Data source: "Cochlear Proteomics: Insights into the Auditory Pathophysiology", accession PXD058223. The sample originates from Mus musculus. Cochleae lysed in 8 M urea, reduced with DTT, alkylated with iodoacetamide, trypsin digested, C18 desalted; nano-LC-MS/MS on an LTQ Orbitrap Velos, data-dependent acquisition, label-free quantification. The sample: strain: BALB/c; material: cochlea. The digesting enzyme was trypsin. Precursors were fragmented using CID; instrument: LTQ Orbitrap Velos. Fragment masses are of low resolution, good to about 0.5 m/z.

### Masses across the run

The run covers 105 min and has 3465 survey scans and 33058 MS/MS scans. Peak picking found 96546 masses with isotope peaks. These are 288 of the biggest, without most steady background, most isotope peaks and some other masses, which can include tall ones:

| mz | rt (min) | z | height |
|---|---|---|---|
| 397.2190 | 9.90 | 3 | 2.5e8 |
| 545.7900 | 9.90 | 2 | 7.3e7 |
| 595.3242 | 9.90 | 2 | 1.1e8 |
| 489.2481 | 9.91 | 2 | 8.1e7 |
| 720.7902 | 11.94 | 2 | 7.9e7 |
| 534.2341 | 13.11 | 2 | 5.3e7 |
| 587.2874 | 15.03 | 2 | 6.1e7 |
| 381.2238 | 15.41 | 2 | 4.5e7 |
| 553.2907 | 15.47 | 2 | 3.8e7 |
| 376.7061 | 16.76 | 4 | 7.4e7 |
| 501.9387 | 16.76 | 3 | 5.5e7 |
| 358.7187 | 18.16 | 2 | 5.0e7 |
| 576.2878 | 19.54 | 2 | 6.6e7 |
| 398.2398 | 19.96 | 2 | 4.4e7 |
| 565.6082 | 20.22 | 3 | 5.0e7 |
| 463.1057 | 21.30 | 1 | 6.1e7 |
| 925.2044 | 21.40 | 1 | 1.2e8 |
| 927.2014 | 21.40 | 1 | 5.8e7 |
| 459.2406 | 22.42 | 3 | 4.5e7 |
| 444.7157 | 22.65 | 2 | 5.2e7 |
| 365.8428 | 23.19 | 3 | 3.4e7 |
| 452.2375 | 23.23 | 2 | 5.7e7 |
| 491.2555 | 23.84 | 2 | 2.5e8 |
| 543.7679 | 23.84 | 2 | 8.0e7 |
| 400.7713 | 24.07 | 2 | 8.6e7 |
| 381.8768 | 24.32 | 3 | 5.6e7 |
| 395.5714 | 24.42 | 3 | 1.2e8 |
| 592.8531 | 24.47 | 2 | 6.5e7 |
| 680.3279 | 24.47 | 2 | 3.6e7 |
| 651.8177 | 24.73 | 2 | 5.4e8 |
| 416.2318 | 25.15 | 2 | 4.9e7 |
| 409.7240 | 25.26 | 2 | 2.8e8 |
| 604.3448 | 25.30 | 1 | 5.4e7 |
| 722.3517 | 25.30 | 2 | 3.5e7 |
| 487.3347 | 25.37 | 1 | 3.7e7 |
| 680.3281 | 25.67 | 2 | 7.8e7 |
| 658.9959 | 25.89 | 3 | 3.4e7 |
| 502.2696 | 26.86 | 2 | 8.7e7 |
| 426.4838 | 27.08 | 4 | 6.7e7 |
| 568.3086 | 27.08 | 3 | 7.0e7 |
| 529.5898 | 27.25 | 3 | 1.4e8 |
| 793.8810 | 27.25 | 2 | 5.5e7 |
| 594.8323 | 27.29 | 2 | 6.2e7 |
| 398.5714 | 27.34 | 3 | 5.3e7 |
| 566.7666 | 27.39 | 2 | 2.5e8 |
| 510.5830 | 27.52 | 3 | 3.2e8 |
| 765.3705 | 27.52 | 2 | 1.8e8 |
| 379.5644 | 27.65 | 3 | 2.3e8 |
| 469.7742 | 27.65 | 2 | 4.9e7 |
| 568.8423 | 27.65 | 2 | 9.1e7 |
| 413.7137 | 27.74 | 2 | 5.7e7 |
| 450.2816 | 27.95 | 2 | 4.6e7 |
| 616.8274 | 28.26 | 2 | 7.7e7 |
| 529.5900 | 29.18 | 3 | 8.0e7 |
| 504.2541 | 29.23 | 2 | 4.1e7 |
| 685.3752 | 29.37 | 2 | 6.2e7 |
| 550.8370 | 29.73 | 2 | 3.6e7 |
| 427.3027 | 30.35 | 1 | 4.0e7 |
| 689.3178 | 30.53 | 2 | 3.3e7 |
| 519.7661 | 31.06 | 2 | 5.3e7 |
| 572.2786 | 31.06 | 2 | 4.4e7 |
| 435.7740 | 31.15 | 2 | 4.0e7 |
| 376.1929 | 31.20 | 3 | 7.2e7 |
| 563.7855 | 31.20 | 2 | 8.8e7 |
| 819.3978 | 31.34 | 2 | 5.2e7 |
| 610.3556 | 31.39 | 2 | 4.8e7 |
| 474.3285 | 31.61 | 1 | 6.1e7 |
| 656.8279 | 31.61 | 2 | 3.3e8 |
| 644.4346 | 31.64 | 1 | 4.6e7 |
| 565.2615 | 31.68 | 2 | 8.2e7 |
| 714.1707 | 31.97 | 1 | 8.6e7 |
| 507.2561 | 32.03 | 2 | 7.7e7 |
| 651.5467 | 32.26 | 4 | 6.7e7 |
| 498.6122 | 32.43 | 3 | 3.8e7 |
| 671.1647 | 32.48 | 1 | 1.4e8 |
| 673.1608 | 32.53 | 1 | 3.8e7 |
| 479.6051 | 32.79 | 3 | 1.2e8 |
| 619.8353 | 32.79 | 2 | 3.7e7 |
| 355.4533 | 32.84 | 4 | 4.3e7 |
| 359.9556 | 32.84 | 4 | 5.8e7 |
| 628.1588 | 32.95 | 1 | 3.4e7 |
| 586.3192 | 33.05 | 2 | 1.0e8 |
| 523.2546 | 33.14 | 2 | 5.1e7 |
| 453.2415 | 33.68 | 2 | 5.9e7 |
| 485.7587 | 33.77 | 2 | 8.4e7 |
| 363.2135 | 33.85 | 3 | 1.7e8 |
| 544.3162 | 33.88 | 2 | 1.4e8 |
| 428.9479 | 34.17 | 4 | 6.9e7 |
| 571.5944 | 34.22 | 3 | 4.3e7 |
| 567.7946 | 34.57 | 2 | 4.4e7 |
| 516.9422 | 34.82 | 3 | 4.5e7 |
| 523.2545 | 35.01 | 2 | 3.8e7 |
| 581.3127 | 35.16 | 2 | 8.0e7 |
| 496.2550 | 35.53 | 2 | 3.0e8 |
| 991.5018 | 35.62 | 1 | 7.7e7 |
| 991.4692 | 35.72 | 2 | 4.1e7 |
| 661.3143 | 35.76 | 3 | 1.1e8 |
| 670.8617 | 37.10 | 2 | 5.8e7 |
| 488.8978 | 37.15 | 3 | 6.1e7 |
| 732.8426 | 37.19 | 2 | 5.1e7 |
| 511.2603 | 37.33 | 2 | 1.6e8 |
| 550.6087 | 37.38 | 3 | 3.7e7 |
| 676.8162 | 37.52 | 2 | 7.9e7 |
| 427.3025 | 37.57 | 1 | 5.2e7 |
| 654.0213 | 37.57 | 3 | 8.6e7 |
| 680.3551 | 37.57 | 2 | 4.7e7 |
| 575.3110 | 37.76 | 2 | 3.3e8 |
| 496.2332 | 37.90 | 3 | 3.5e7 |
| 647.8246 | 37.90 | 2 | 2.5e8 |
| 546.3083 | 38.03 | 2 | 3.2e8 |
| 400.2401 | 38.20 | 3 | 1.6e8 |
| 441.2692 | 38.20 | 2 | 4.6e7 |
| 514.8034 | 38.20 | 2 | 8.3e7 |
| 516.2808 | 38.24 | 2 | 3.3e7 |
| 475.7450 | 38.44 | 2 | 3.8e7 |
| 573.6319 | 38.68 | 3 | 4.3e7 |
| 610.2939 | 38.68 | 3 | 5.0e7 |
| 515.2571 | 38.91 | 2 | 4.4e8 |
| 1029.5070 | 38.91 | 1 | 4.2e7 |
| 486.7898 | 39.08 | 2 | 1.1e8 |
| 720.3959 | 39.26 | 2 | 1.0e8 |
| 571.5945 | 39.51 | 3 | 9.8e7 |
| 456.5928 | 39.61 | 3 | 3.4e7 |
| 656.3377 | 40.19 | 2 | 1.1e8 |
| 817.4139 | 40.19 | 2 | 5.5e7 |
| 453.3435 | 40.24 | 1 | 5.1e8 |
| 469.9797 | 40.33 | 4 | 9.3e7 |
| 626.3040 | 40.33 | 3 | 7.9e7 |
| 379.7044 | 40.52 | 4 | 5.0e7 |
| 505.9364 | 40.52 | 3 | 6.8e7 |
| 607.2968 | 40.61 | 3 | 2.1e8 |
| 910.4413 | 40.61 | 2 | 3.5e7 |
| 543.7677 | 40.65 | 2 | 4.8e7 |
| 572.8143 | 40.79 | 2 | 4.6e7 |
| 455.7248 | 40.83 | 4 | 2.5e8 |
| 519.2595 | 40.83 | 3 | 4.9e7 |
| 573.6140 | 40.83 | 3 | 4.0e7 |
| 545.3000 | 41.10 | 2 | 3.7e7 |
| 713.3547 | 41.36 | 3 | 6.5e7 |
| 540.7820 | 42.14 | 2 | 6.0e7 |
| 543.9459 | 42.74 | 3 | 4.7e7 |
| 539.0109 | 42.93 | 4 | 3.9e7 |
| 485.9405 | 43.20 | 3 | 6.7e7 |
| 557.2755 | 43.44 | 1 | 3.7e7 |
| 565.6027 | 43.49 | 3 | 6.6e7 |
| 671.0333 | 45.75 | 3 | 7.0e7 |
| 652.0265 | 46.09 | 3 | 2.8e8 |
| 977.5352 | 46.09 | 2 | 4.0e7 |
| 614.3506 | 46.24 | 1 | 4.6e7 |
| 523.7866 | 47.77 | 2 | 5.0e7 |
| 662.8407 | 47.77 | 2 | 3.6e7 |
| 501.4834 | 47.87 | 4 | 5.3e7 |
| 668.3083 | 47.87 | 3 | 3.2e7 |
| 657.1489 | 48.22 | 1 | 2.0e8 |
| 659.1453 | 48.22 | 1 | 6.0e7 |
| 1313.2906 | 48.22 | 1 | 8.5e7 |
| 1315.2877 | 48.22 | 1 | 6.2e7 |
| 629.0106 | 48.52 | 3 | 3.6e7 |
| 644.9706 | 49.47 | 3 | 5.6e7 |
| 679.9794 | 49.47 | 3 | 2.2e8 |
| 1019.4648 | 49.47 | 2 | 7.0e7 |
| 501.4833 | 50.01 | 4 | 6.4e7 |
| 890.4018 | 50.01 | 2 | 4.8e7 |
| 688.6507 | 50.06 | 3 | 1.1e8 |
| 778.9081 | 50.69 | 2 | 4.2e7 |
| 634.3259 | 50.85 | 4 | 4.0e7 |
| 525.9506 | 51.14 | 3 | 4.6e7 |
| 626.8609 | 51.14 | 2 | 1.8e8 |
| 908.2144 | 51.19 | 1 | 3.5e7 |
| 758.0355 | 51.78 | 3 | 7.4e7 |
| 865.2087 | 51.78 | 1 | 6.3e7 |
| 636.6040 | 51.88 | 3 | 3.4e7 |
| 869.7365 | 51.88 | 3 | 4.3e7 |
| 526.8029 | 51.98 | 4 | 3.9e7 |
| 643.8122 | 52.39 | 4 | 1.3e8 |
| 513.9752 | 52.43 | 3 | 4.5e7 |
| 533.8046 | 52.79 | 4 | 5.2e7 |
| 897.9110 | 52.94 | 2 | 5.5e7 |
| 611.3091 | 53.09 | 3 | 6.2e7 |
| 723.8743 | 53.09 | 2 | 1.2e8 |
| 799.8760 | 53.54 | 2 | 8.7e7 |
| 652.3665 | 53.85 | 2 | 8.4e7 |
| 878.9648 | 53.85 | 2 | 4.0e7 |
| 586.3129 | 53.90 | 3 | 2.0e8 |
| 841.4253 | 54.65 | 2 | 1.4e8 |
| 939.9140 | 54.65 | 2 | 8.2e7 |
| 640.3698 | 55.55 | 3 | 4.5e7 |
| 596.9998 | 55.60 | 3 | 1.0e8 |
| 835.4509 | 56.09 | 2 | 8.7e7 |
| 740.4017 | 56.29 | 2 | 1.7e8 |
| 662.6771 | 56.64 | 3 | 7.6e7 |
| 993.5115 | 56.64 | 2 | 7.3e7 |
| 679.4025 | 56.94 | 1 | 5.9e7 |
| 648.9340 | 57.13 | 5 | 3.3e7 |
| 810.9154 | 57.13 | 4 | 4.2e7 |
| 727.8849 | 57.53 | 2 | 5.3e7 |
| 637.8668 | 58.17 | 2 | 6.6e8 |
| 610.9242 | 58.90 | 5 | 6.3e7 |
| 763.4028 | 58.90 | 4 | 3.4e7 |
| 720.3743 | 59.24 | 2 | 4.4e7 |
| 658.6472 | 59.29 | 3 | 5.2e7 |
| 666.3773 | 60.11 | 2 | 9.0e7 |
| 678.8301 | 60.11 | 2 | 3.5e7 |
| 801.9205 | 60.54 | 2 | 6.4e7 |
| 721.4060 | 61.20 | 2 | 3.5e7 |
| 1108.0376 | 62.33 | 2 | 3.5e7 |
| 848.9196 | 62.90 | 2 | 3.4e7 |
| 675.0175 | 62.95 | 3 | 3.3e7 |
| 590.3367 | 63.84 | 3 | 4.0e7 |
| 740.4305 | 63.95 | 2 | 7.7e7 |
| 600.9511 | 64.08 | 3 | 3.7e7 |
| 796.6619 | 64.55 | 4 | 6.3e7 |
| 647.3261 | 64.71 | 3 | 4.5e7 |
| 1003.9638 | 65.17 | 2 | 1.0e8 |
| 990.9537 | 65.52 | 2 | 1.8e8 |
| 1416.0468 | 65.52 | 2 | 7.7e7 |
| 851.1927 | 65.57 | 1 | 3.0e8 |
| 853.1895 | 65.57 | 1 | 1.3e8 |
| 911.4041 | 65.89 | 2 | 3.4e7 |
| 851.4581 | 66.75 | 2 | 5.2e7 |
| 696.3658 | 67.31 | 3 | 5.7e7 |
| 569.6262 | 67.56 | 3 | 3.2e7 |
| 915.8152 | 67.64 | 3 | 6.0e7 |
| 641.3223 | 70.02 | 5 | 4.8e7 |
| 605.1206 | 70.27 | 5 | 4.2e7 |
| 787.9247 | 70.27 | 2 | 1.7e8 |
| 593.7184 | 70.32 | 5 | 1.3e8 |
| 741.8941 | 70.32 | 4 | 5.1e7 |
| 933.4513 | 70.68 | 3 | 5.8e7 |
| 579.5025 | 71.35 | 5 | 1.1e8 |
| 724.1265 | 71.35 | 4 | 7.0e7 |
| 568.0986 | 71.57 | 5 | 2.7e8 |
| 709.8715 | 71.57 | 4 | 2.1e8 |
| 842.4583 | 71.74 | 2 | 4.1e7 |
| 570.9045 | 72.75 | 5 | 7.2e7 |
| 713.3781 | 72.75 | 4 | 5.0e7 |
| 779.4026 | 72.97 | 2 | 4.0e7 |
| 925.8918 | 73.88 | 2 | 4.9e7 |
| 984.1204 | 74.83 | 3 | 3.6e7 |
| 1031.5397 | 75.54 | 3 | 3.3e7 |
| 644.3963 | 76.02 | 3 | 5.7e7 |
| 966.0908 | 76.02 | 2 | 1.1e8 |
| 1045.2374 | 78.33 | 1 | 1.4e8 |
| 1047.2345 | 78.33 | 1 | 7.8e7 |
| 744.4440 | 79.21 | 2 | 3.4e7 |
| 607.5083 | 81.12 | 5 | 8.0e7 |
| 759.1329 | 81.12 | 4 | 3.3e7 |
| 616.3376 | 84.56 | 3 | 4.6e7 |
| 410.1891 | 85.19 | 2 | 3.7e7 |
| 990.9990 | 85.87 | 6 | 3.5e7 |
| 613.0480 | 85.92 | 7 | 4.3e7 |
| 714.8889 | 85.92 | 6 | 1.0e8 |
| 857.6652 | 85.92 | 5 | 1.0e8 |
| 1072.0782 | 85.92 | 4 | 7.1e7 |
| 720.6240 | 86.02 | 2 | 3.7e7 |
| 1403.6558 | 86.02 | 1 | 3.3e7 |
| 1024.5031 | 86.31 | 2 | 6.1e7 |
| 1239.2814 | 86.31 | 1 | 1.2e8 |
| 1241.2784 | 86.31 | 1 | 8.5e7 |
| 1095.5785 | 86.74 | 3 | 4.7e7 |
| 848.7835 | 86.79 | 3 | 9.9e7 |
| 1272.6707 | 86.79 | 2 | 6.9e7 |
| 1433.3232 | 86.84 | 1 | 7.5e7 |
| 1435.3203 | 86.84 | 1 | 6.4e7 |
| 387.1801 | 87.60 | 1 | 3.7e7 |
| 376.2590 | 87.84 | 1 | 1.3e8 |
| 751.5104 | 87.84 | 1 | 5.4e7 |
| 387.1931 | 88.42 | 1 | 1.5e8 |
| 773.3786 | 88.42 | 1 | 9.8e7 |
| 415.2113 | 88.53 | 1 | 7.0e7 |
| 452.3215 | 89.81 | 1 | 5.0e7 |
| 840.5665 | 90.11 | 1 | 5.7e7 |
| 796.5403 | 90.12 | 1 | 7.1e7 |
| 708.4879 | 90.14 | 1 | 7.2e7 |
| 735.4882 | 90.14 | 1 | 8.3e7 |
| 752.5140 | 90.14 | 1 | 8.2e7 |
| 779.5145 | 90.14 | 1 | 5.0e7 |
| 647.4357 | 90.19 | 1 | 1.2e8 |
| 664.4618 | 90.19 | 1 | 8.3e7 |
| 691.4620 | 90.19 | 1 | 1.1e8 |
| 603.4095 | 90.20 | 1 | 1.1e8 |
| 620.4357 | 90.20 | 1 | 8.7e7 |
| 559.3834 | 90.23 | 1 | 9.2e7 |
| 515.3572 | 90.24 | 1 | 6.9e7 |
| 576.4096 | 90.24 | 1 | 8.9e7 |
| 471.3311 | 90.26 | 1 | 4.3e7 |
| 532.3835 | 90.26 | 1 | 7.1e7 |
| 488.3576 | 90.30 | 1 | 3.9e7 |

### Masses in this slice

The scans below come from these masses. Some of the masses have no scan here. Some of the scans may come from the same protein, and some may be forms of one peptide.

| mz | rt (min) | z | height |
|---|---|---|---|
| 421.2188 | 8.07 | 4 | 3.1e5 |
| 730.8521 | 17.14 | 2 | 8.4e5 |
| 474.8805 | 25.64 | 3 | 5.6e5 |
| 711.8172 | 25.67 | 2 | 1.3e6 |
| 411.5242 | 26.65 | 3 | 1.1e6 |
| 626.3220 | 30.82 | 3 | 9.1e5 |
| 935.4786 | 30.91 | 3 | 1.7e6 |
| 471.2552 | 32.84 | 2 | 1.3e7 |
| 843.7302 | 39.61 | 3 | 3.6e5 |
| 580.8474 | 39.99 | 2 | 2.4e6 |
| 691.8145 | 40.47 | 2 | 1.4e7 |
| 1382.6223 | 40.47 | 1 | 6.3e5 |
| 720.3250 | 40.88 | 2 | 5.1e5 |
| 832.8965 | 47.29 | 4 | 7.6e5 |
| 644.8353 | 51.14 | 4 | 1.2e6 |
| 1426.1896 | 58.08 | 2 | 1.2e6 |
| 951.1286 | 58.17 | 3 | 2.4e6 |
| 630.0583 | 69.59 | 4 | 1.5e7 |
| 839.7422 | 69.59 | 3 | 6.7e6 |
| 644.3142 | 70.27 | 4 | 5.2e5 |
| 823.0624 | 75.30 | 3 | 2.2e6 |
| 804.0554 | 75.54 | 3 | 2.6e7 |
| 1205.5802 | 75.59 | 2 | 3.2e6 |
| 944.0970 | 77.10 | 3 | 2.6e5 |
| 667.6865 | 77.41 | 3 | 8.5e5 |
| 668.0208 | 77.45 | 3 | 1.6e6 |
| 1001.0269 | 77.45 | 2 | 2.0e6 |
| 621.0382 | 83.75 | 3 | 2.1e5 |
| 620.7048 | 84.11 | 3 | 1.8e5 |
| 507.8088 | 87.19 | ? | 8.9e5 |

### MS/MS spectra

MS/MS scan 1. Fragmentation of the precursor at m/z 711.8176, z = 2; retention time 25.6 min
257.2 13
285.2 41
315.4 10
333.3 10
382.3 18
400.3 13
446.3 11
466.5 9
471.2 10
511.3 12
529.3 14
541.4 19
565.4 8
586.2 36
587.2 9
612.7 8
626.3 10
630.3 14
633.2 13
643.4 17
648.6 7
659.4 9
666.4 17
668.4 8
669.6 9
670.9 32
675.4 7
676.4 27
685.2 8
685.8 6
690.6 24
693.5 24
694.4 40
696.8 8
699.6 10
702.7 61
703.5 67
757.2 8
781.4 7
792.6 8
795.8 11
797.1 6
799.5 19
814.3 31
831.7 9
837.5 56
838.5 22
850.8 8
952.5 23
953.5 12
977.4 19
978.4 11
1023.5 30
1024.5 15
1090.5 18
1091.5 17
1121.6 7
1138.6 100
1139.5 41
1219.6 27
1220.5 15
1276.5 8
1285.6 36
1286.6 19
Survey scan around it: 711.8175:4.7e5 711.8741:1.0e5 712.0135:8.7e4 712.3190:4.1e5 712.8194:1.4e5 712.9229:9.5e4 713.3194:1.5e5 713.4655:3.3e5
Marked peaks:
y11: 1138.6
parent-H2O(2+): 702.7
y8: 837.5
b2: 285.2
y11+i: 1139.5
y12: 1285.6
b5: 586.2
b8: 814.3
y10: 1023.5
b11: 1219.6
y9: 952.5
y8+i: 838.5
b9: 977.4
y12+i: 1286.6
b10: 1090.5
y6: 666.4
b11+i: 1220.5
y10+i: 1024.5
a2: 257.2
b3: 400.3
y9+i: 953.5
y4: 446.3
b9+i: 978.4
y3: 333.3
b4: 471.2
b5+i: 587.2
b7: 757.2
b12: 1276.5
y11-NH3: 1121.6
Interpretation: HFDADGNGYIEGK
How sure: 0.99
From: Calretinin (Calb2, Q08331)

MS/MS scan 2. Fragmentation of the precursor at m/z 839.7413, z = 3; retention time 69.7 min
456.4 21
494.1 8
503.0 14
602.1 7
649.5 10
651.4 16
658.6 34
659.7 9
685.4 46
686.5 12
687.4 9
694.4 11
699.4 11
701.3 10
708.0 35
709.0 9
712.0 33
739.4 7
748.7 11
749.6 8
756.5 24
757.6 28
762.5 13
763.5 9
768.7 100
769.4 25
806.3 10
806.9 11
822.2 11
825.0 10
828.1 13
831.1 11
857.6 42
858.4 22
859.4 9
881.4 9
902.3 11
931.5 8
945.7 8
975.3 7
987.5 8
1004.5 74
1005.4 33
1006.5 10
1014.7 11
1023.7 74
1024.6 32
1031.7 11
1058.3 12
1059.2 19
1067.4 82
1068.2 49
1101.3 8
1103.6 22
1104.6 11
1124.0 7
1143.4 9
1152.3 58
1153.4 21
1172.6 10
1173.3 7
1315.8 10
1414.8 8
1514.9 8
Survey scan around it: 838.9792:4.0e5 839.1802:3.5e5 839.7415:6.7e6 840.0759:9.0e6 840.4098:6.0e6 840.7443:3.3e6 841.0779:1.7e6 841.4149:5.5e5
Marked peaks:
y14(2+): 768.7
y19(2+): 1067.4
y9: 1004.5
y18(2+): 1023.7
y21(2+): 1152.3
y6: 685.4
y8: 857.6
b13(2+): 708.0
b12(2+): 658.6
y19(3+): 712.0
y9+i: 1005.4
b14(2+): 757.6
y7: 756.5
y10 or b21(2+): 1103.6
y8+i: 858.4
y4: 456.4
y9(2+): 503.0
y6+i: 686.5
b15-H2O(2+): 822.2
b14-H2O(2+): 748.7
y18-H2O(2+): 1014.7
b15(2+): 831.1
b19(2+): 1031.7
b12: 1315.8
b12-H2O(2+): 649.5
y22(3+): 806.3
b16(2+): 881.4
b13: 1414.8
y9-NH3: 987.5
y20(2+): 1124.0
y11(2+): 602.1
y17(2+): 975.3
y7-NH3: 739.4
Interpretation: TLGISPFHEFADVVFTANDSGHR
How sure: 0.99
From: Transthyretin (Ttr, P07309)

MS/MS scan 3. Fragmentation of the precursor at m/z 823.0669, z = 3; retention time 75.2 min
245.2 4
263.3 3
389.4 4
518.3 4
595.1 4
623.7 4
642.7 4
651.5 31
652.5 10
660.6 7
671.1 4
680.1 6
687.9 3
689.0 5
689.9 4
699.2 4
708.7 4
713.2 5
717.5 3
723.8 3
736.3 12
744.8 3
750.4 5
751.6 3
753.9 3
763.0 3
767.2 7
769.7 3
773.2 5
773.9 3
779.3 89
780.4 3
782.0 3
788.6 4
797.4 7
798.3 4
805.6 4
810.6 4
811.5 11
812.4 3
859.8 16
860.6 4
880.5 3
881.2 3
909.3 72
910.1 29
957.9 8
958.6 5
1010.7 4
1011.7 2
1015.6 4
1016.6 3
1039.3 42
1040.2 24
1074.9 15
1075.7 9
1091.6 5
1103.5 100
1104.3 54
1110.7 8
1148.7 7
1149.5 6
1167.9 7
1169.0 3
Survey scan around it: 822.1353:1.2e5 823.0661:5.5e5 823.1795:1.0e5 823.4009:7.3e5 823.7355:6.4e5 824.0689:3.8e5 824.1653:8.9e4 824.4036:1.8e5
Marked peaks:
b19(2+): 1103.5
b16(2+): 909.3
b18(2+): 1039.3
y5: 651.5
b15(2+): 859.8
y5+i: 652.5
b17(2+): 957.9
b12(2+): 660.6
b20(2+): 1167.9
y9: 1148.7
y9+i: 1149.5
y6: 750.4
y8: 1091.6
b13(2+): 689.0
y14(2+): 810.6
y2: 263.3
b6: 751.6
Interpretation: TFFAHFPLGSTLGFH[Carbamidomethyl]VPYQED
How sure: 0.45
Other contenders: [Carbamidomethyl]-TFFAHFPLGSTLGFHVPYQED, 0.20; TFFAH[Carbamidomethyl]FPLGSTLGFHVPYQED, 0.05
From: Otospiralin (Otos, Q8R448), if the peptide is right

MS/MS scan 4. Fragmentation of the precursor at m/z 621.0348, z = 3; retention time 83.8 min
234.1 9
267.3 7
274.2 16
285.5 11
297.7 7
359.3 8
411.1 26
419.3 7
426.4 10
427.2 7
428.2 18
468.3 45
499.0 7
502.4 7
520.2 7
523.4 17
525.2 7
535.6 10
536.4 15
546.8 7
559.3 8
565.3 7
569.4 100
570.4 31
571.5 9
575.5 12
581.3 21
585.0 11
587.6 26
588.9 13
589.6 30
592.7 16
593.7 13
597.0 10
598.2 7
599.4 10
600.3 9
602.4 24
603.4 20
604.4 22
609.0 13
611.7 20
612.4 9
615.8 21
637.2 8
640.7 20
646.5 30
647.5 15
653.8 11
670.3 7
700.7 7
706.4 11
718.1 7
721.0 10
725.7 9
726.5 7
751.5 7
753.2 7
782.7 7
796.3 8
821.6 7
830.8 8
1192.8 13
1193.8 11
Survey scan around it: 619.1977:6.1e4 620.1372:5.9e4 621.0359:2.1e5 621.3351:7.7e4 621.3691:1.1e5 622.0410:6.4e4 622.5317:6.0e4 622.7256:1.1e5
Marked peaks:
y5: 569.4
b5: 468.3
y5+i: 570.4
b13(2+): 646.5
b6: 581.3
y12(2+): 640.7
b11-H2O(2+): 523.4
b12: 1192.8
y5(2+): 285.5
b12+i: 1193.8
b12(2+): 597.0
y3: 359.3
y16(2+): 830.8
b15(2+): 751.5
y16-H2O(2+): 821.6
y10(2+): 520.2
Interpretation: LSPAVLLQGLAEVPIPSR isolated at M+1
How sure: 0.45
From: Anion exchange protein (Slc4a10, R4H243), if the peptide is right

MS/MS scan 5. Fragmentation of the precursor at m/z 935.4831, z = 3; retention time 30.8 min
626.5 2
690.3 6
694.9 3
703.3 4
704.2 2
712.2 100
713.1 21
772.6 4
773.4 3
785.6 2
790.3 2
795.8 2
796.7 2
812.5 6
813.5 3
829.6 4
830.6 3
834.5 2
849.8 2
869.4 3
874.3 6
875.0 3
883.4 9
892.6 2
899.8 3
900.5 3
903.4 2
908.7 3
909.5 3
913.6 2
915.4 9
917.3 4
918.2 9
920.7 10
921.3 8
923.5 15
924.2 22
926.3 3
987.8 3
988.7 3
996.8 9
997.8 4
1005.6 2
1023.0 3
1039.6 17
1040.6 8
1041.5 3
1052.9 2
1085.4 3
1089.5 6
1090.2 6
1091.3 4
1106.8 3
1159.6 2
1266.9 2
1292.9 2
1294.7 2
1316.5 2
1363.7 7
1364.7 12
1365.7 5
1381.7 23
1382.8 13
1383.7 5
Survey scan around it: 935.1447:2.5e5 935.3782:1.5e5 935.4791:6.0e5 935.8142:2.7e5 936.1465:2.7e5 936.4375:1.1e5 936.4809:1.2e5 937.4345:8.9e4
Marked peaks:
y14(2+): 712.2
b16: 1381.7
y10: 1039.6
b16+i: 1382.8
b16-NH3: 1364.7
b20(2+): 883.4
y21(2+): 996.8
y10+i: 1040.6
y8: 829.6
Interpretation: QAGGGVRGEGTPAAGDGLGRPLGPTPSQSR isolated at M+1
How sure: 0.85
From: Solute carrier family 12, member 2 (Slc12a2, E9QM38)

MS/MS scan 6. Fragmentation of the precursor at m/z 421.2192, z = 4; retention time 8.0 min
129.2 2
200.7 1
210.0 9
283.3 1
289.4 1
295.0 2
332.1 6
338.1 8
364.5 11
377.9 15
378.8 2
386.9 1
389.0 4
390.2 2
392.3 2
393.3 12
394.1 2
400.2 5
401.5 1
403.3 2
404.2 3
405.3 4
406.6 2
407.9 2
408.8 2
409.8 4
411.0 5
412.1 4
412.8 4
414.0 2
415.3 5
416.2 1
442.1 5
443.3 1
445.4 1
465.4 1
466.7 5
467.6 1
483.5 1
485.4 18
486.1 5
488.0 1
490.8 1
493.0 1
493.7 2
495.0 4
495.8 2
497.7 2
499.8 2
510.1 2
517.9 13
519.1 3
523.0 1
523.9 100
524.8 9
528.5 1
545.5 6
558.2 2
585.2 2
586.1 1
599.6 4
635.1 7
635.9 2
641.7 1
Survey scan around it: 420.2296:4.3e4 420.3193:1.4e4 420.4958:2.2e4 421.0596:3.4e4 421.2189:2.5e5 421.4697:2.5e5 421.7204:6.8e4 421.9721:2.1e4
Marked peaks:
y14(3+): 523.9
b5 or y13(3+): 485.4
y6(2+): 377.9
y14-H2O(3+) or y14-NH3(3+): 517.9
y8(3+): 338.1
y11(2+): 635.1
y3: 400.2
y10(2+): 599.6
Interpretation: [Acetyl]-ADGKAGEEKPEKPQR
How sure: 0.80
From: PEST proteolytic signal-containing nuclear protein (Pcnp, Q6P8I4), if the peptide is right

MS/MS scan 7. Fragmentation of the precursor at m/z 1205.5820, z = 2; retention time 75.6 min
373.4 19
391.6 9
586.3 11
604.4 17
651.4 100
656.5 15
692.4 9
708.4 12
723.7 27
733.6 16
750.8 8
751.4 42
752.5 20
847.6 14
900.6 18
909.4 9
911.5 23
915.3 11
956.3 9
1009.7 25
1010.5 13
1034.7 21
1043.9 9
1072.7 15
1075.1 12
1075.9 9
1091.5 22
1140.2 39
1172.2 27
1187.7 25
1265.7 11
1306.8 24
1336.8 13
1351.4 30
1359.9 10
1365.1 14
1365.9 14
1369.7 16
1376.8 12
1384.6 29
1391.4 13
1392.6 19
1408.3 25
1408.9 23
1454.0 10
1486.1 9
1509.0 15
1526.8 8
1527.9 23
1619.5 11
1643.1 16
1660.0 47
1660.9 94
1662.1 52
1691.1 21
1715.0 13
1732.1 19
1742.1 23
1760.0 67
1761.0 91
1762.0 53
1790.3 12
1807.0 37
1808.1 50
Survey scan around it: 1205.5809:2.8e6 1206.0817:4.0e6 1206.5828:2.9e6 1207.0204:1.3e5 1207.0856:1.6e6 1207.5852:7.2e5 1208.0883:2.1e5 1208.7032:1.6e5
Marked peaks:
y5: 651.4
b15: 1660.9
b16: 1760.0
y16+i: 1808.1
y15: 1660.0
b6: 751.4
y16: 1807.0
b16-H2O: 1742.1
y9: 1091.5
y8: 1034.7
b6+i: 752.5
b5: 604.4
b13: 1376.8
b5-H2O: 586.3
Interpretation: TFFAHFPLGSTLGFHVPYQED
How sure: 0.90
From: Otospiralin (Otos, Q8R448)

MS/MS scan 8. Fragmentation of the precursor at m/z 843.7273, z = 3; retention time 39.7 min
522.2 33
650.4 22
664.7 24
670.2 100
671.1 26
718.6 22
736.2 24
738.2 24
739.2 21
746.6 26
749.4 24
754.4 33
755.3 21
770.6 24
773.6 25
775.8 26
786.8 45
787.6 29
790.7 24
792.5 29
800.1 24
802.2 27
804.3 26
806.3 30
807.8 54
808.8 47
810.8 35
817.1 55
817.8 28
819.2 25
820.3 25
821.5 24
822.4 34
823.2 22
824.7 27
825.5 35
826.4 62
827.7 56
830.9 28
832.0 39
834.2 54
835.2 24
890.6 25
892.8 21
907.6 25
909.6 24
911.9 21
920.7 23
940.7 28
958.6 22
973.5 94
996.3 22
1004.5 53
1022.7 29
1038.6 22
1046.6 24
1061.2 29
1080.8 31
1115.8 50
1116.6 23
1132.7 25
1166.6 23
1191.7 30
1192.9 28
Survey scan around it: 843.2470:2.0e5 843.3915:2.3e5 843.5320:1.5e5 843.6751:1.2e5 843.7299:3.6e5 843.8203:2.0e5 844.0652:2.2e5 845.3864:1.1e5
Marked peaks:
b17(3+): 670.2
b17(2+): 1004.5
y18(2+): 1115.8
y12(2+): 786.8
b8-H2O: 825.5
b14(2+): 810.8
y4: 522.2
y17(2+): 1080.8
b16(2+): 940.7
b13(2+): 746.6
y7: 909.6
y6: 749.4
y15(2+) or b9: 958.6
y8: 1038.6
y5: 650.4
Interpretation: LGKADETKDEQFEQ[Deamidated]C[Carbamidomethyl]VQNFNK
How sure: 0.40
Other contenders: LGKADETKDEQ[Deamidated]FEQC[Carbamidomethyl]VQNFNK, 0.40; LGKADETKDEQFEQC[Carbamidomethyl]VQNFNK isolated at M+1, 0.10
From: Myc box-dependent-interacting protein 1 (Bin1, O08539)

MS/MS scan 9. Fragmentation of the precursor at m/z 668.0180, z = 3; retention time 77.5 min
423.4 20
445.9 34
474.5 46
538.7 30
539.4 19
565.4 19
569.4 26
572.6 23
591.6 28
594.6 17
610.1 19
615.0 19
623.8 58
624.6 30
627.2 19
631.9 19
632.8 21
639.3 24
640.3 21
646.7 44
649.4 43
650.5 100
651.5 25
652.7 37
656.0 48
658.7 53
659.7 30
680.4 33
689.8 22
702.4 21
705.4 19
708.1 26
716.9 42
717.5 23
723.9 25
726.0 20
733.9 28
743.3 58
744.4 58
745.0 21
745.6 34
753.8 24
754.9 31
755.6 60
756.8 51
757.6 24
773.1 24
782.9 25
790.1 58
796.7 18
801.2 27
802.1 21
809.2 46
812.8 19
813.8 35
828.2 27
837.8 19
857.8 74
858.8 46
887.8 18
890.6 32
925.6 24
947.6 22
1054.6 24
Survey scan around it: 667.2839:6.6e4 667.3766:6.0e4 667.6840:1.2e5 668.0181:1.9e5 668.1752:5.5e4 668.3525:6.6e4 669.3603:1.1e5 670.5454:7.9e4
Marked peaks:
b6: 755.6
b15(2+): 790.1
y12(2+): 623.8
y9(2+): 474.5
y13(2+): 716.9
y6: 680.4
y8: 890.6
y10(2+): 538.7
b5: 569.4
b8: 925.6
b9: 1054.6
y9: 947.6
y3: 423.4
y5: 565.4
Interpretation: LIQDVWGIEGPIDAAFTR isolated at M+1
How sure: 0.90
From: Vitronectin (Vtn, P29788)

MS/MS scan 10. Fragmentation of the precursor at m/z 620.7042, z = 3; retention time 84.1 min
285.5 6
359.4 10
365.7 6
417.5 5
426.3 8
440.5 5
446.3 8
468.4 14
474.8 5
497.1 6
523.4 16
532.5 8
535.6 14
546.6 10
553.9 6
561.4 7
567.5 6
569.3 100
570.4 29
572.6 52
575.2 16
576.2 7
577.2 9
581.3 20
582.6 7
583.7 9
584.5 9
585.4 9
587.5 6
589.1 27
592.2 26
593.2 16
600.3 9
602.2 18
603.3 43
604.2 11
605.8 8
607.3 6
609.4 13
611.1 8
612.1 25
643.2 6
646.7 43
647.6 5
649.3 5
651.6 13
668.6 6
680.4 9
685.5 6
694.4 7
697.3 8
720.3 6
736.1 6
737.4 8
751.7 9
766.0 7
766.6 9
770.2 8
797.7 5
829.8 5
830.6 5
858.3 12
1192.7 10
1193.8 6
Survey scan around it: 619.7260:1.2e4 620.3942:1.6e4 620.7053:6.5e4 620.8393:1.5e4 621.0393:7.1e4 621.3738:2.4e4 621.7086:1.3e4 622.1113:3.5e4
Marked peaks:
y5: 569.3
b13(2+): 646.7
y5+i: 570.4
b6: 581.3
b11-H2O(2+): 523.4
b12: 1192.7
y11(2+): 583.7
b15(2+): 751.7
b11(2+): 532.5
b7: 694.4
b12+i: 1193.8
Interpretation: LSPAVLLQGLAEVPIPSR
How sure: 0.90
From: Anion exchange protein (Slc4a10, R4H243)

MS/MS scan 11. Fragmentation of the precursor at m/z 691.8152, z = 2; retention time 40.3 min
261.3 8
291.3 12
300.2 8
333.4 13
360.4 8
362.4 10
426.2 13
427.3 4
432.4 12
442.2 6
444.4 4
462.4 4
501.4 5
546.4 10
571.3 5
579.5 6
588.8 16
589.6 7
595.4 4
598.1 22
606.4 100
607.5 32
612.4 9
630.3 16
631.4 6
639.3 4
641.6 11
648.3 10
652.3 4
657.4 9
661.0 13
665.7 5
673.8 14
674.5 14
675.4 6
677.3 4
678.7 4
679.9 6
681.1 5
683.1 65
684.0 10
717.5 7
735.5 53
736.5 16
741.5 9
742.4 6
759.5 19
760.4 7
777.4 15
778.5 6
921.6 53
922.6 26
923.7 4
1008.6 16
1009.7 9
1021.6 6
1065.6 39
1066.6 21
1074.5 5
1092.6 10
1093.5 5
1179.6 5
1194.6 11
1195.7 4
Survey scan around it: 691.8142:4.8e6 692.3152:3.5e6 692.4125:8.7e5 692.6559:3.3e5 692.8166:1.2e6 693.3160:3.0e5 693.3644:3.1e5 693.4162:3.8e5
Marked peaks:
y6: 606.4
parent-H2O(2+): 683.1
y8: 921.6
y7: 735.5
y10: 1065.6
y6+i: 607.5
y8+i: 922.6
y11(2+): 598.1
y10+i: 1066.6
b7-H2O: 759.5
y7+i: 736.5
y9: 1008.6
b6-H2O: 630.3
b7: 777.4
y3: 291.3
y11: 1194.6
y12(2+): 641.6
b10: 1092.6
y4: 362.4
b6: 648.3
y9+i: 1009.7
b3-H2O: 300.2
y7-H2O: 717.5
b9: 1021.6
b6-H2O+i: 631.4
b7+i: 778.5
b10-H2O: 1074.5
b11: 1179.6
b10+i: 1093.5
y11+i: 1195.7
b5-H2O: 444.4
b5: 462.4
Interpretation: TSEGSWEPFASGK
How sure: 0.99
From: Transthyretin (Ttr, P07309)

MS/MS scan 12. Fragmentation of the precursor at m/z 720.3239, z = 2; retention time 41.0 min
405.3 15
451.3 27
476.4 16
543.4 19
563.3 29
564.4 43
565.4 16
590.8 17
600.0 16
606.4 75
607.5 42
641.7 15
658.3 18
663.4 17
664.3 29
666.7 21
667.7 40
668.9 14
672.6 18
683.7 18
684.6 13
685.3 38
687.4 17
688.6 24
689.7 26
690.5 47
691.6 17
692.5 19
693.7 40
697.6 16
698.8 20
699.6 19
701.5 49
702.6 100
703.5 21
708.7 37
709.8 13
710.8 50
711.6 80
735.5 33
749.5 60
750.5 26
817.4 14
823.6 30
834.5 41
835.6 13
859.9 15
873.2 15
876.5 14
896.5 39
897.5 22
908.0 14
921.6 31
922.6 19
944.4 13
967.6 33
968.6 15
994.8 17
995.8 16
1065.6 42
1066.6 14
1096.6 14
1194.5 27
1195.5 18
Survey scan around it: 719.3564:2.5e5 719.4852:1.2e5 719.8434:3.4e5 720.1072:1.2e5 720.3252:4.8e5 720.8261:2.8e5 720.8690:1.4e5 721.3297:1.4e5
Compared with scan 11, the neutral mass is about 57.02 Da heavier. The peaks in common include that scan's y6, y7, y8, y10 and y11. Shifted by that mass: scan 11's b7 to 834.5.
Marked peaks:
parent-H2O(2+): 711.6
y6: 606.4
y10: 1065.6
b7: 834.5
y7: 735.5
y8: 921.6
y11: 1194.5
y8+i: 922.6
y11+i: 1195.5
b6-H2O: 687.4
y10+i: 1066.6
b7+i: 835.6
Interpretation: [Carbamidomethyl]-TSEGSWEPFASGK
How sure: 0.70
Other contenders: TSE[Carbamidomethyl]GSWEPFASGK, 0.10
From: Transthyretin (Ttr, P07309), if the peptide is right

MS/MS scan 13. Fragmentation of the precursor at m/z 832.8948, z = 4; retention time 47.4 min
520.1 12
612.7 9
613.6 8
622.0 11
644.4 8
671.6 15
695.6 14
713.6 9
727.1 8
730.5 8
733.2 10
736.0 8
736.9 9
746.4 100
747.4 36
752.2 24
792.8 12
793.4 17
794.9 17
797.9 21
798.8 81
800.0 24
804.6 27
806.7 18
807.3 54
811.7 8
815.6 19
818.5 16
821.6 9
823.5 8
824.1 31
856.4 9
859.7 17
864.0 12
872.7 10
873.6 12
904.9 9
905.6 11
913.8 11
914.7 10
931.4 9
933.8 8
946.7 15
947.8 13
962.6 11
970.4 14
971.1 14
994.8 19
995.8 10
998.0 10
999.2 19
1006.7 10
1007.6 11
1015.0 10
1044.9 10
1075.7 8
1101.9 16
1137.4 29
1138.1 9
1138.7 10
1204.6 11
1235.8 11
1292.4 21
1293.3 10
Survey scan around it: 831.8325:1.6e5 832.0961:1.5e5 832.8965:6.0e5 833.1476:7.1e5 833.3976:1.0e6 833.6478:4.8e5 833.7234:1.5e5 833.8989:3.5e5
Marked peaks:
b6: 746.4
b13(2+): 807.3
b6+i: 747.4
b21(3+): 824.1
y23(2+) or b22(2+): 1292.4
y18(2+) or b16(2+): 970.4
b21(2+): 1235.8
b10(2+): 622.0
Interpretation: RSLLEM[Oxidation]YADFM[Oxidation]SHPDLFIGITNGATPEDR
How sure: 0.35
From: Oxysterol-binding protein-related protein 11 (Osbpl11, Q8CI95), if the peptide is right

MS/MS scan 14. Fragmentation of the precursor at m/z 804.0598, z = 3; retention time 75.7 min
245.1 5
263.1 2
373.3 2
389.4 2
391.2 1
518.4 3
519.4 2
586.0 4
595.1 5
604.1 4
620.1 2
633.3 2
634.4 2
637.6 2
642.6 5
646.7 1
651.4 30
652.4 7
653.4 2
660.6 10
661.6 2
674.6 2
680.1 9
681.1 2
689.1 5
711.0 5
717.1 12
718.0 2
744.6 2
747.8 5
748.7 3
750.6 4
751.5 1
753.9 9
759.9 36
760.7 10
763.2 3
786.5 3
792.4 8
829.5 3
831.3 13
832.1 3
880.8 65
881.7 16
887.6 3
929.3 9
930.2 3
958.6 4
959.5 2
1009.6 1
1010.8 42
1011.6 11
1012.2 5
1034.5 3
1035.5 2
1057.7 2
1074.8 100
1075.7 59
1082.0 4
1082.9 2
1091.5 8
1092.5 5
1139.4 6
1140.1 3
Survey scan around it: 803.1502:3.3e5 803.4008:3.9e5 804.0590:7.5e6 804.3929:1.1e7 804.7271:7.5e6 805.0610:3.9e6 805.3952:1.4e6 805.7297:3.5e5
The same neutral mass as scan 7, at another charge and at about the same time. Shared peaks include that scan's y5, y8 and y9.
Marked peaks:
b19(2+): 1074.8
b16(2+): 880.8
b18(2+): 1010.8
b20(3+): 759.9
y5: 651.4
b15(2+): 831.3
b19(3+) or y13-NH3(2+): 717.1
b12(2+): 660.6
b13-H2O(2+): 680.1
b17(2+): 929.3
y9: 1091.5
y5+i: 652.4
y2-H2O: 245.1
y9+i: 1092.5
b13(2+): 689.1
y8: 1034.5
y7: 887.6
y2: 263.1
y8+i: 1035.5
Interpretation: TFFAHFPLGSTLGFHVPYQED
How sure: 0.99
From: Otospiralin (Otos, Q8R448)

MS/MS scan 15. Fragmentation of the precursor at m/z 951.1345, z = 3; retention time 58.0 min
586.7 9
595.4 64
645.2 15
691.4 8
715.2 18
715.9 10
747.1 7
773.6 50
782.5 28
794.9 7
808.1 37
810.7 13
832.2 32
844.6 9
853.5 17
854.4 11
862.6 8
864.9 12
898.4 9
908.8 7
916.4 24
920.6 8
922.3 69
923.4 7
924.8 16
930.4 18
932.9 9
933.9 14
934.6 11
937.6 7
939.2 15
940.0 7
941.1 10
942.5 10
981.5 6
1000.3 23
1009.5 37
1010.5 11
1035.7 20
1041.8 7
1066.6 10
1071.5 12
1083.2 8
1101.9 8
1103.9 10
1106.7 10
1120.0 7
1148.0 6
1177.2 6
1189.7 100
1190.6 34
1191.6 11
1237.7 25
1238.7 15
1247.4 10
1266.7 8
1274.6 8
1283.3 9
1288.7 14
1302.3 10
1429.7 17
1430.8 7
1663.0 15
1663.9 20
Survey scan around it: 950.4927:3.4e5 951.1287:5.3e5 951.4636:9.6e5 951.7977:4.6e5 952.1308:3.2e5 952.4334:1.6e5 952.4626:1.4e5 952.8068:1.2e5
Marked peaks:
y12: 1189.7
y19(2+): 922.3
y12(2+): 595.4
b18-H2O(2+): 773.6
b12: 1009.5
y17(2+): 808.1
y12+i: 1190.6
b19(2+): 832.2
b9: 782.5
b14: 1237.7
y21(2+): 1000.3
y22(2+): 1035.7
y9-H2O: 930.4
b10: 853.5
y13(2+): 645.2
b19: 1663.0
b14+i: 1238.7
y13: 1288.7
y18(2+): 864.9
y23(2+): 1071.5
b10+i: 854.4
b12+i: 1010.5
y27(2+): 1247.4
y24(2+): 1106.7
y7: 691.4
b17(2+): 747.1
Interpretation: DGDAPLAAAAGVDLPGTAVPSGQEDATTAGR
How sure: 0.90
From: Solute carrier family 12, member 2 (Slc12a2, E9QM38)

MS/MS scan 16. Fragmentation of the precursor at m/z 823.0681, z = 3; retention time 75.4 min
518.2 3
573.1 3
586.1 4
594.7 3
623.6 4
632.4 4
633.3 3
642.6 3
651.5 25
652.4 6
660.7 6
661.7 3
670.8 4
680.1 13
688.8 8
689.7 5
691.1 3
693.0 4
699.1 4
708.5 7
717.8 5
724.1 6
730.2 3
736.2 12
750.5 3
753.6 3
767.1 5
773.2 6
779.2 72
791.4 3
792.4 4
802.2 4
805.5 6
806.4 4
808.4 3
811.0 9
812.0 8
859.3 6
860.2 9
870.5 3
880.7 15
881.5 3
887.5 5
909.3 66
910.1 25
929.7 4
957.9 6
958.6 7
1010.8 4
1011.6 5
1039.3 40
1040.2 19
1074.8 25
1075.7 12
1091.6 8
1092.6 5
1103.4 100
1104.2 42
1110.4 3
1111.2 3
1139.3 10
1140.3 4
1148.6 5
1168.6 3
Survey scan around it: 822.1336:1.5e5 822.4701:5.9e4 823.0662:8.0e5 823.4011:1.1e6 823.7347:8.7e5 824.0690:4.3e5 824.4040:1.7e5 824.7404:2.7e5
Marked peaks:
b19(2+): 1103.4
b20(3+): 779.2
b16(2+): 909.3
b18(2+): 1039.3
y5: 651.5
b12-H2O(2+): 680.1
b19(3+): 736.2
b12(2+) or y12-NH3(2+): 688.8
y9: 1091.6
y5+i: 652.4
y9+i: 1092.6
y6: 750.5
b6: 808.4
Interpretation: [Carbamidomethyl]-TFFAHFPLGSTLGFHVPYQED
How sure: 0.45
Other contenders: TFFAH[Carbamidomethyl]FPLGSTLGFHVPYQED, 0.25
From: Otospiralin (Otos, Q8R448), if the peptide is right

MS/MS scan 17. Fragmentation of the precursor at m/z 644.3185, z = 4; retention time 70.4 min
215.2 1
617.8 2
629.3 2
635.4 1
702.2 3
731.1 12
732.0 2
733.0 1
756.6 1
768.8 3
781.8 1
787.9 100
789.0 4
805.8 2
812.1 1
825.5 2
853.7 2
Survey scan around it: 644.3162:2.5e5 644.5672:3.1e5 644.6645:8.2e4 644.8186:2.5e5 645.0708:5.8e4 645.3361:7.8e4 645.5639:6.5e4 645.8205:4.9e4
Marked peaks:
y19(3+): 731.1
y18(3+): 702.2
Interpretation: TLGISPFH[Carbamidomethyl]EFADVVFTANDSGHR
How sure: 0.20
Other contenders: TLGISPFHE[Carbamidomethyl]FADVVFTANDSGHR, 0.10
From: Transthyretin (Ttr, P07309), if the peptide is right

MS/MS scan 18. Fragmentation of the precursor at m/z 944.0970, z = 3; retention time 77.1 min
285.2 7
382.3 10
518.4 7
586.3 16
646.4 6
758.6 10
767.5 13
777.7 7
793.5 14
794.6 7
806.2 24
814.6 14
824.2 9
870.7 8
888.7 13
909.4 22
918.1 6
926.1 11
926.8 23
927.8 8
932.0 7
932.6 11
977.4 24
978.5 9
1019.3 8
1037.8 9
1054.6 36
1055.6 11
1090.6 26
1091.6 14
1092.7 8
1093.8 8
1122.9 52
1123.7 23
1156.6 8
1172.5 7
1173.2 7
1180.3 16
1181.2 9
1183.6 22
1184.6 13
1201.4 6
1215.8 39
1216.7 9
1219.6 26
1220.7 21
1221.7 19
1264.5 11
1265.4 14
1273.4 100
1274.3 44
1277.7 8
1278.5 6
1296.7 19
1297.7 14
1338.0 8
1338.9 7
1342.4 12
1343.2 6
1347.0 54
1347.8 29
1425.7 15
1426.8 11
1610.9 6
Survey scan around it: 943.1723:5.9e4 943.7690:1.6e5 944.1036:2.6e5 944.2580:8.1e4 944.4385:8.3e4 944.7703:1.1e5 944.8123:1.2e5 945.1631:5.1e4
Marked peaks:
y22(2+): 1273.4
y23(2+): 1347.0
y19(2+): 1122.9
y21(2+): 1215.8
y8: 1054.6
y13(2+): 806.2
y9: 1183.6
y10: 1296.7
b5: 586.3
y11: 1425.7
y6: 793.5
y10+i: 1297.7
y9+i: 1184.6
y11+i: 1426.8
y8+i: 1055.6
b3-H2O: 382.3
y14(2+): 870.7
b12: 1277.7
y12(2+): 777.7
b2: 285.2
y6+i: 794.6
y4: 518.4
y5: 646.4
b12+i: 1278.5
y13: 1610.9
y15-H2O(2+): 918.1
Interpretation: HFDADGN[Deamidated]GYIEGKELENFFQELEK
How sure: 0.75
Other contenders: HFDADGNGYIEGKELENFFQELEK isolated at M+1, 0.15
From: Calretinin (Calb2, Q08331)

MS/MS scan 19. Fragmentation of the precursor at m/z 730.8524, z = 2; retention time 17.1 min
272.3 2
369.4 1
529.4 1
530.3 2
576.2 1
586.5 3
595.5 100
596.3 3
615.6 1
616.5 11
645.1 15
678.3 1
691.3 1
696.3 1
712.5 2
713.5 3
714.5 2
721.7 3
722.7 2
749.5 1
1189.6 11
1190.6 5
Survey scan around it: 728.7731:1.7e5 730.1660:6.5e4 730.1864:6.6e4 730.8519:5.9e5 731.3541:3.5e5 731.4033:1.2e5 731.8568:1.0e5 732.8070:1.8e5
Compared with scan 15, this peptide measures about 1390.69 Da lighter. Recurring here: scan 15's y12, y12(2+) and y13(2+).
Marked peaks:
y12(2+): 595.5
y13(2+): 645.1
y12: 1189.6
y12+i: 1190.6
parent-H2O(2+): 721.7
y12-H2O(2+): 586.5
Interpretation: TAVPSGQEDATTAGR
How sure: 0.90
From: Solute carrier family 12, member 2 (Slc12a2, E9QM38)

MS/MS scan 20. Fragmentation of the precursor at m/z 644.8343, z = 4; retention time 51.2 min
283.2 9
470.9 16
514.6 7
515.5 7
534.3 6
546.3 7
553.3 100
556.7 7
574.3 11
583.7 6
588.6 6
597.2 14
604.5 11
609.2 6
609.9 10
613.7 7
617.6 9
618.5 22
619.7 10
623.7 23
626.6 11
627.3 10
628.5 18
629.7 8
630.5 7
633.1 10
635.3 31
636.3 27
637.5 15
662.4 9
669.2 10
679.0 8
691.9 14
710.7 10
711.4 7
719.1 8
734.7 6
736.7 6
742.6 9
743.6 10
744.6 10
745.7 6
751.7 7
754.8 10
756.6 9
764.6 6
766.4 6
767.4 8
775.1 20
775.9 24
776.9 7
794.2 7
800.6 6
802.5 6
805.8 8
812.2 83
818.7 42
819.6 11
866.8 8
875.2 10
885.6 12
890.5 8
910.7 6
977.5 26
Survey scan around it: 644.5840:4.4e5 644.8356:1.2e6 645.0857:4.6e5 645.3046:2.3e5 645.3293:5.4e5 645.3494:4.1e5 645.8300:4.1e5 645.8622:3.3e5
Marked peaks:
y13(2+): 818.7
b12(2+): 635.3
y12(2+): 775.1
b9(2+): 470.9
b13(2+): 691.9
b6: 669.2
y14(2+): 875.2
b7: 756.6
y15(2+): 910.7
Interpretation: KKDALLSALSIQNYHLEC[Carbamidomethyl]NETK isolated at M+1
How sure: 0.70
Other contenders: KKDALLSALSIQ[Deamidated]NYHLEC[Carbamidomethyl]NETK, 0.10; KKDALLSALSIQN[Deamidated]YHLEC[Carbamidomethyl]NETK, 0.05
From: Spectrin beta chain, non-erythrocytic 1 (Sptbn1, Q62261)

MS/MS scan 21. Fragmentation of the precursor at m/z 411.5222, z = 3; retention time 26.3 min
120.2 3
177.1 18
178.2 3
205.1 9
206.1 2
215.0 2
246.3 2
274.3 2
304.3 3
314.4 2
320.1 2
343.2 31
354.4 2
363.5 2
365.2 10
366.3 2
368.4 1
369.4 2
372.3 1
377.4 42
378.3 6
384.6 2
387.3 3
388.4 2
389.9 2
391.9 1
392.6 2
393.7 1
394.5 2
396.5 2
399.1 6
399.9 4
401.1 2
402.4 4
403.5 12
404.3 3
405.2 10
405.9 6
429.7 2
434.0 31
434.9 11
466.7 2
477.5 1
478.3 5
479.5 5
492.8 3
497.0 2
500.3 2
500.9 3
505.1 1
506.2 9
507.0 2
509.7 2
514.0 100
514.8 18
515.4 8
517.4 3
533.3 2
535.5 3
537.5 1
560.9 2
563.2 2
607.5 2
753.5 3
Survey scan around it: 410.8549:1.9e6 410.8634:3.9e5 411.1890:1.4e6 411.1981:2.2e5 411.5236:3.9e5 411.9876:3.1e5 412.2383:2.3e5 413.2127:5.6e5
Marked peaks:
b6(2+): 377.4
b8-H2O(2+): 506.2
b8(2+): 515.4
y8(2+): 517.4
y5(2+): 304.3
Interpretation: KAHEC[Carbamidomethyl]KDC[Carbamidomethyl]GK
How sure: 0.95
From: Zinc finger protein 62 (Zfp62, Q8C827)

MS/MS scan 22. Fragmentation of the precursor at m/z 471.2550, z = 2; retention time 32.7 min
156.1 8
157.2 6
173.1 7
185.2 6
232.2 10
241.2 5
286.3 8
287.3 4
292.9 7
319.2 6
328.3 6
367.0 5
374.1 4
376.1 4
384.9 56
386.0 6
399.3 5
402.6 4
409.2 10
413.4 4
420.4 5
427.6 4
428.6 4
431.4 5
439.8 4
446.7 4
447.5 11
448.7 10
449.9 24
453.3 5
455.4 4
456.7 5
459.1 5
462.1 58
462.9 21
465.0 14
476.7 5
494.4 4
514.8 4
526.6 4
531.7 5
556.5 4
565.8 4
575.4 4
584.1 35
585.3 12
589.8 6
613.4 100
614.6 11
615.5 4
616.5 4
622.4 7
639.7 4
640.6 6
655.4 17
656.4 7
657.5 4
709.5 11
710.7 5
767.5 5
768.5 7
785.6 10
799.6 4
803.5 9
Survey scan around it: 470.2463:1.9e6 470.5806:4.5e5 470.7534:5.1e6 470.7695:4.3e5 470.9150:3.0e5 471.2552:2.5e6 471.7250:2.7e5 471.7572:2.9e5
Marked peaks:
y6: 613.4
parent-H2O(2+): 462.1
y6+i: 614.6
y2: 232.2
b2: 173.1
b8: 767.5
y5: 556.5
Interpretation: GDRGARPGR
How sure: 0.85
From: Procollagen-lysine,2-oxoglutarate 5-dioxygenase 2 (Plod2, Q9R0B9)

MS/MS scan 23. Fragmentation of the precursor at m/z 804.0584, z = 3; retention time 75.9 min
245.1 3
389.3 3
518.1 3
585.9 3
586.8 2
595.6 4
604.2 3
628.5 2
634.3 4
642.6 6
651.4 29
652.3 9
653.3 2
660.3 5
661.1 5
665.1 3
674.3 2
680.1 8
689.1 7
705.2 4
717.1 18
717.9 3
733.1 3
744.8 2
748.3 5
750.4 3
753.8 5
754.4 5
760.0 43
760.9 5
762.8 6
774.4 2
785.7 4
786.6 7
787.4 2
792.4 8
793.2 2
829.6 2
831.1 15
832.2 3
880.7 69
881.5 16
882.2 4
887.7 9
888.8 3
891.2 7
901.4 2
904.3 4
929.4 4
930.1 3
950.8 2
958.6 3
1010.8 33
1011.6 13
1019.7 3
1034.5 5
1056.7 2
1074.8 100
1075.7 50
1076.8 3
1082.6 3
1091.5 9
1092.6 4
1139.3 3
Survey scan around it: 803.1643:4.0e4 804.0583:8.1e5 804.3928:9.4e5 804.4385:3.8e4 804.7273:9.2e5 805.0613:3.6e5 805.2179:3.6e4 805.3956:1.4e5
The same neutral mass as scan 7, in a different charge state and at about the same time. Shared peaks include that scan's y5, y8 and y9.
Marked peaks:
b19(2+): 1074.8
b16(2+): 880.7
b20(3+): 760.0
b18(2+): 1010.8
y5: 651.4
b19(3+) or y13-NH3(2+): 717.1
y5+i: 652.3
y7: 887.7
y9: 1091.5
b13-H2O(2+): 680.1
y8: 1034.5
y9+i: 1092.6
b20(2+): 1139.3
y6: 750.4
y7+i: 888.8
Interpretation: TFFAHFPLGSTLGFHVPYQED
How sure: 0.99
From: Otospiralin (Otos, Q8R448)

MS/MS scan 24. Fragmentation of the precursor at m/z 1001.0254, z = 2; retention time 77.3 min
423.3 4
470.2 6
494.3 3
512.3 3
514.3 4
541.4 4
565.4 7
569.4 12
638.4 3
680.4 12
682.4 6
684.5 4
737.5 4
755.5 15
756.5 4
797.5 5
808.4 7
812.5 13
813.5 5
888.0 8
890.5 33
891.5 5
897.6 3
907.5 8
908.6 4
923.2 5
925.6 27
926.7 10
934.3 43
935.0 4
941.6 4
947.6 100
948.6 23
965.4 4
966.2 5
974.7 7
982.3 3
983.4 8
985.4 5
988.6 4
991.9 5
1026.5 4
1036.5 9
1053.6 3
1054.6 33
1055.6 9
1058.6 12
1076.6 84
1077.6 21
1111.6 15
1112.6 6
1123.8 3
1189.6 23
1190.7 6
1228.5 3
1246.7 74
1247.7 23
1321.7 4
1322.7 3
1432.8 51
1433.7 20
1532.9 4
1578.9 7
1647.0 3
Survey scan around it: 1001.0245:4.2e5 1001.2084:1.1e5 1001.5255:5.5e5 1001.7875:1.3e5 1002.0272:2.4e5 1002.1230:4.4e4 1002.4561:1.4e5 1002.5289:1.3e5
Marked peaks:
y9: 947.6
y10: 1076.6
y12: 1246.7
y13: 1432.8
b9: 1054.6
y8: 890.5
b8: 925.6
y9+i: 948.6
y11: 1189.6
y12+i: 1247.7
y10+i: 1077.6
y13+i: 1433.7
b10: 1111.6
b6: 755.5
b7: 812.5
b5: 569.4
y10-H2O: 1058.6
y6: 680.4
b8+i: 926.7
b9+i: 1055.6
b9-H2O: 1036.5
y16(2+): 888.0
b8-H2O: 907.5
y5: 565.4
b15: 1578.9
b10+i: 1112.6
b4: 470.2
b7+i: 813.5
y8+i: 891.5
y3: 423.3
b12: 1321.7
b6+i: 756.5
b6-H2O: 737.5
a5: 541.4
a8: 897.6
b12+i: 1322.7
y4: 494.3
y15: 1647.0
Interpretation: LIQDVWGIEGPIDAAFTR
How sure: 0.99
From: Vitronectin (Vtn, P29788)

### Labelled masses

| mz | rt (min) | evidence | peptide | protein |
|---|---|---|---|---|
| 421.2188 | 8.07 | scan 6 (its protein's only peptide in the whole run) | [Acetyl]-ADGKAGEEKPEKPQR (uncertain) | Pcnp, if the peptide is right (rests on one peptide) |
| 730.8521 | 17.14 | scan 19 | TAVPSGQEDATTAGR | Slc12a2 |
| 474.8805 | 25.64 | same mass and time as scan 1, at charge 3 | HFDADGNGYIEGK | Calb2 |
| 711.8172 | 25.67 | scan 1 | HFDADGNGYIEGK | Calb2 |
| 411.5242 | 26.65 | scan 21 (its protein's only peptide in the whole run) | KAHEC[Carbamidomethyl]KDC[Carbamidomethyl]GK | Zfp62 (rests on one peptide) |
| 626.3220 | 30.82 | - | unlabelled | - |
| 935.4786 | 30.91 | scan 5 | QAGGGVRGEGTPAAGDGLGRPLGPTPSQSR isolated at M+1 | Slc12a2 |
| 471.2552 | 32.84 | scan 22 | GDRGARPGR | Plod2 |
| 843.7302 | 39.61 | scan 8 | LGKADETKDEQFEQ[Deamidated]C[Carbamidomethyl]VQNFNK (modification uncertain) | Bin1 |
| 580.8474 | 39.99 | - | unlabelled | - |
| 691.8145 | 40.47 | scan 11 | TSEGSWEPFASGK | Ttr |
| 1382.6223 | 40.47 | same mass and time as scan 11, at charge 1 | TSEGSWEPFASGK | Ttr |
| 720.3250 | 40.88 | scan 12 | [Carbamidomethyl]-TSEGSWEPFASGK (uncertain) | Ttr, if the peptide is right |
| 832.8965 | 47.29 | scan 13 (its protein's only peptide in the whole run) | RSLLEM[Oxidation]YADFM[Oxidation]SHPDLFIGITNGATPEDR (only a guess) | Osbpl11, if the peptide is right (rests on one peptide) |
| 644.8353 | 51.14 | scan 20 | KKDALLSALSIQNYHLEC[Carbamidomethyl]NETK isolated at M+1 (modification uncertain) | Sptbn1 |
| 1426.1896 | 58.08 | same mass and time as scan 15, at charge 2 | DGDAPLAAAAGVDLPGTAVPSGQEDATTAGR | Slc12a2 |
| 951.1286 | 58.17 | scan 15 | DGDAPLAAAAGVDLPGTAVPSGQEDATTAGR | Slc12a2 |
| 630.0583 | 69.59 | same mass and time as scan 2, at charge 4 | TLGISPFHEFADVVFTANDSGHR | Ttr |
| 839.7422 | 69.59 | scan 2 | TLGISPFHEFADVVFTANDSGHR | Ttr |
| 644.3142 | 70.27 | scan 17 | TLGISPFH[Carbamidomethyl]EFADVVFTANDSGHR (only a guess) | Ttr, if the peptide is right |
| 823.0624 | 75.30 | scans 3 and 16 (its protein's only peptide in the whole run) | [Carbamidomethyl]-TFFAHFPLGSTLGFHVPYQED (only a guess) | Otos, if the peptide is right (rests on one peptide) |
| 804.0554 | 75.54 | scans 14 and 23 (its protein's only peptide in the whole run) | TFFAHFPLGSTLGFHVPYQED | Otos (rests on one peptide) |
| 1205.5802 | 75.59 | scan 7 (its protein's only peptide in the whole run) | TFFAHFPLGSTLGFHVPYQED | Otos (rests on one peptide) |
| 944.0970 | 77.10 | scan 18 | HFDADGN[Deamidated]GYIEGKELENFFQELEK (modification uncertain) | Calb2 |
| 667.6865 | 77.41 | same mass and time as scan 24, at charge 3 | LIQDVWGIEGPIDAAFTR | Vtn |
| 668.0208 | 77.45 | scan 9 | LIQDVWGIEGPIDAAFTR isolated at M+1 | Vtn |
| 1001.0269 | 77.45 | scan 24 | LIQDVWGIEGPIDAAFTR | Vtn |
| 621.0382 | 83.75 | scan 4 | LSPAVLLQGLAEVPIPSR isolated at M+1 (only a guess) | Slc4a10, if the peptide is right |
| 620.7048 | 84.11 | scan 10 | LSPAVLLQGLAEVPIPSR | Slc4a10 |
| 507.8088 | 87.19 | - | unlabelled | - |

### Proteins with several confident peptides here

- Scans 1 and 18: 2 peptides of Calretinin (Calb2, Q08331). These scans cover residues 27-50 of its 271 residues.
- Scans 2 and 11: 2 peptides of Transthyretin (Ttr, P07309). These scans cover residues 56-68 and 101-123 of its 147 residues. Scans 12 and 17 may belong here too.
- Scans 5, 15 and 19: 3 peptides of Solute carrier family 12, member 2 (Slc12a2, E9QM38). These scans cover residues 18-78 of its 1206 residues.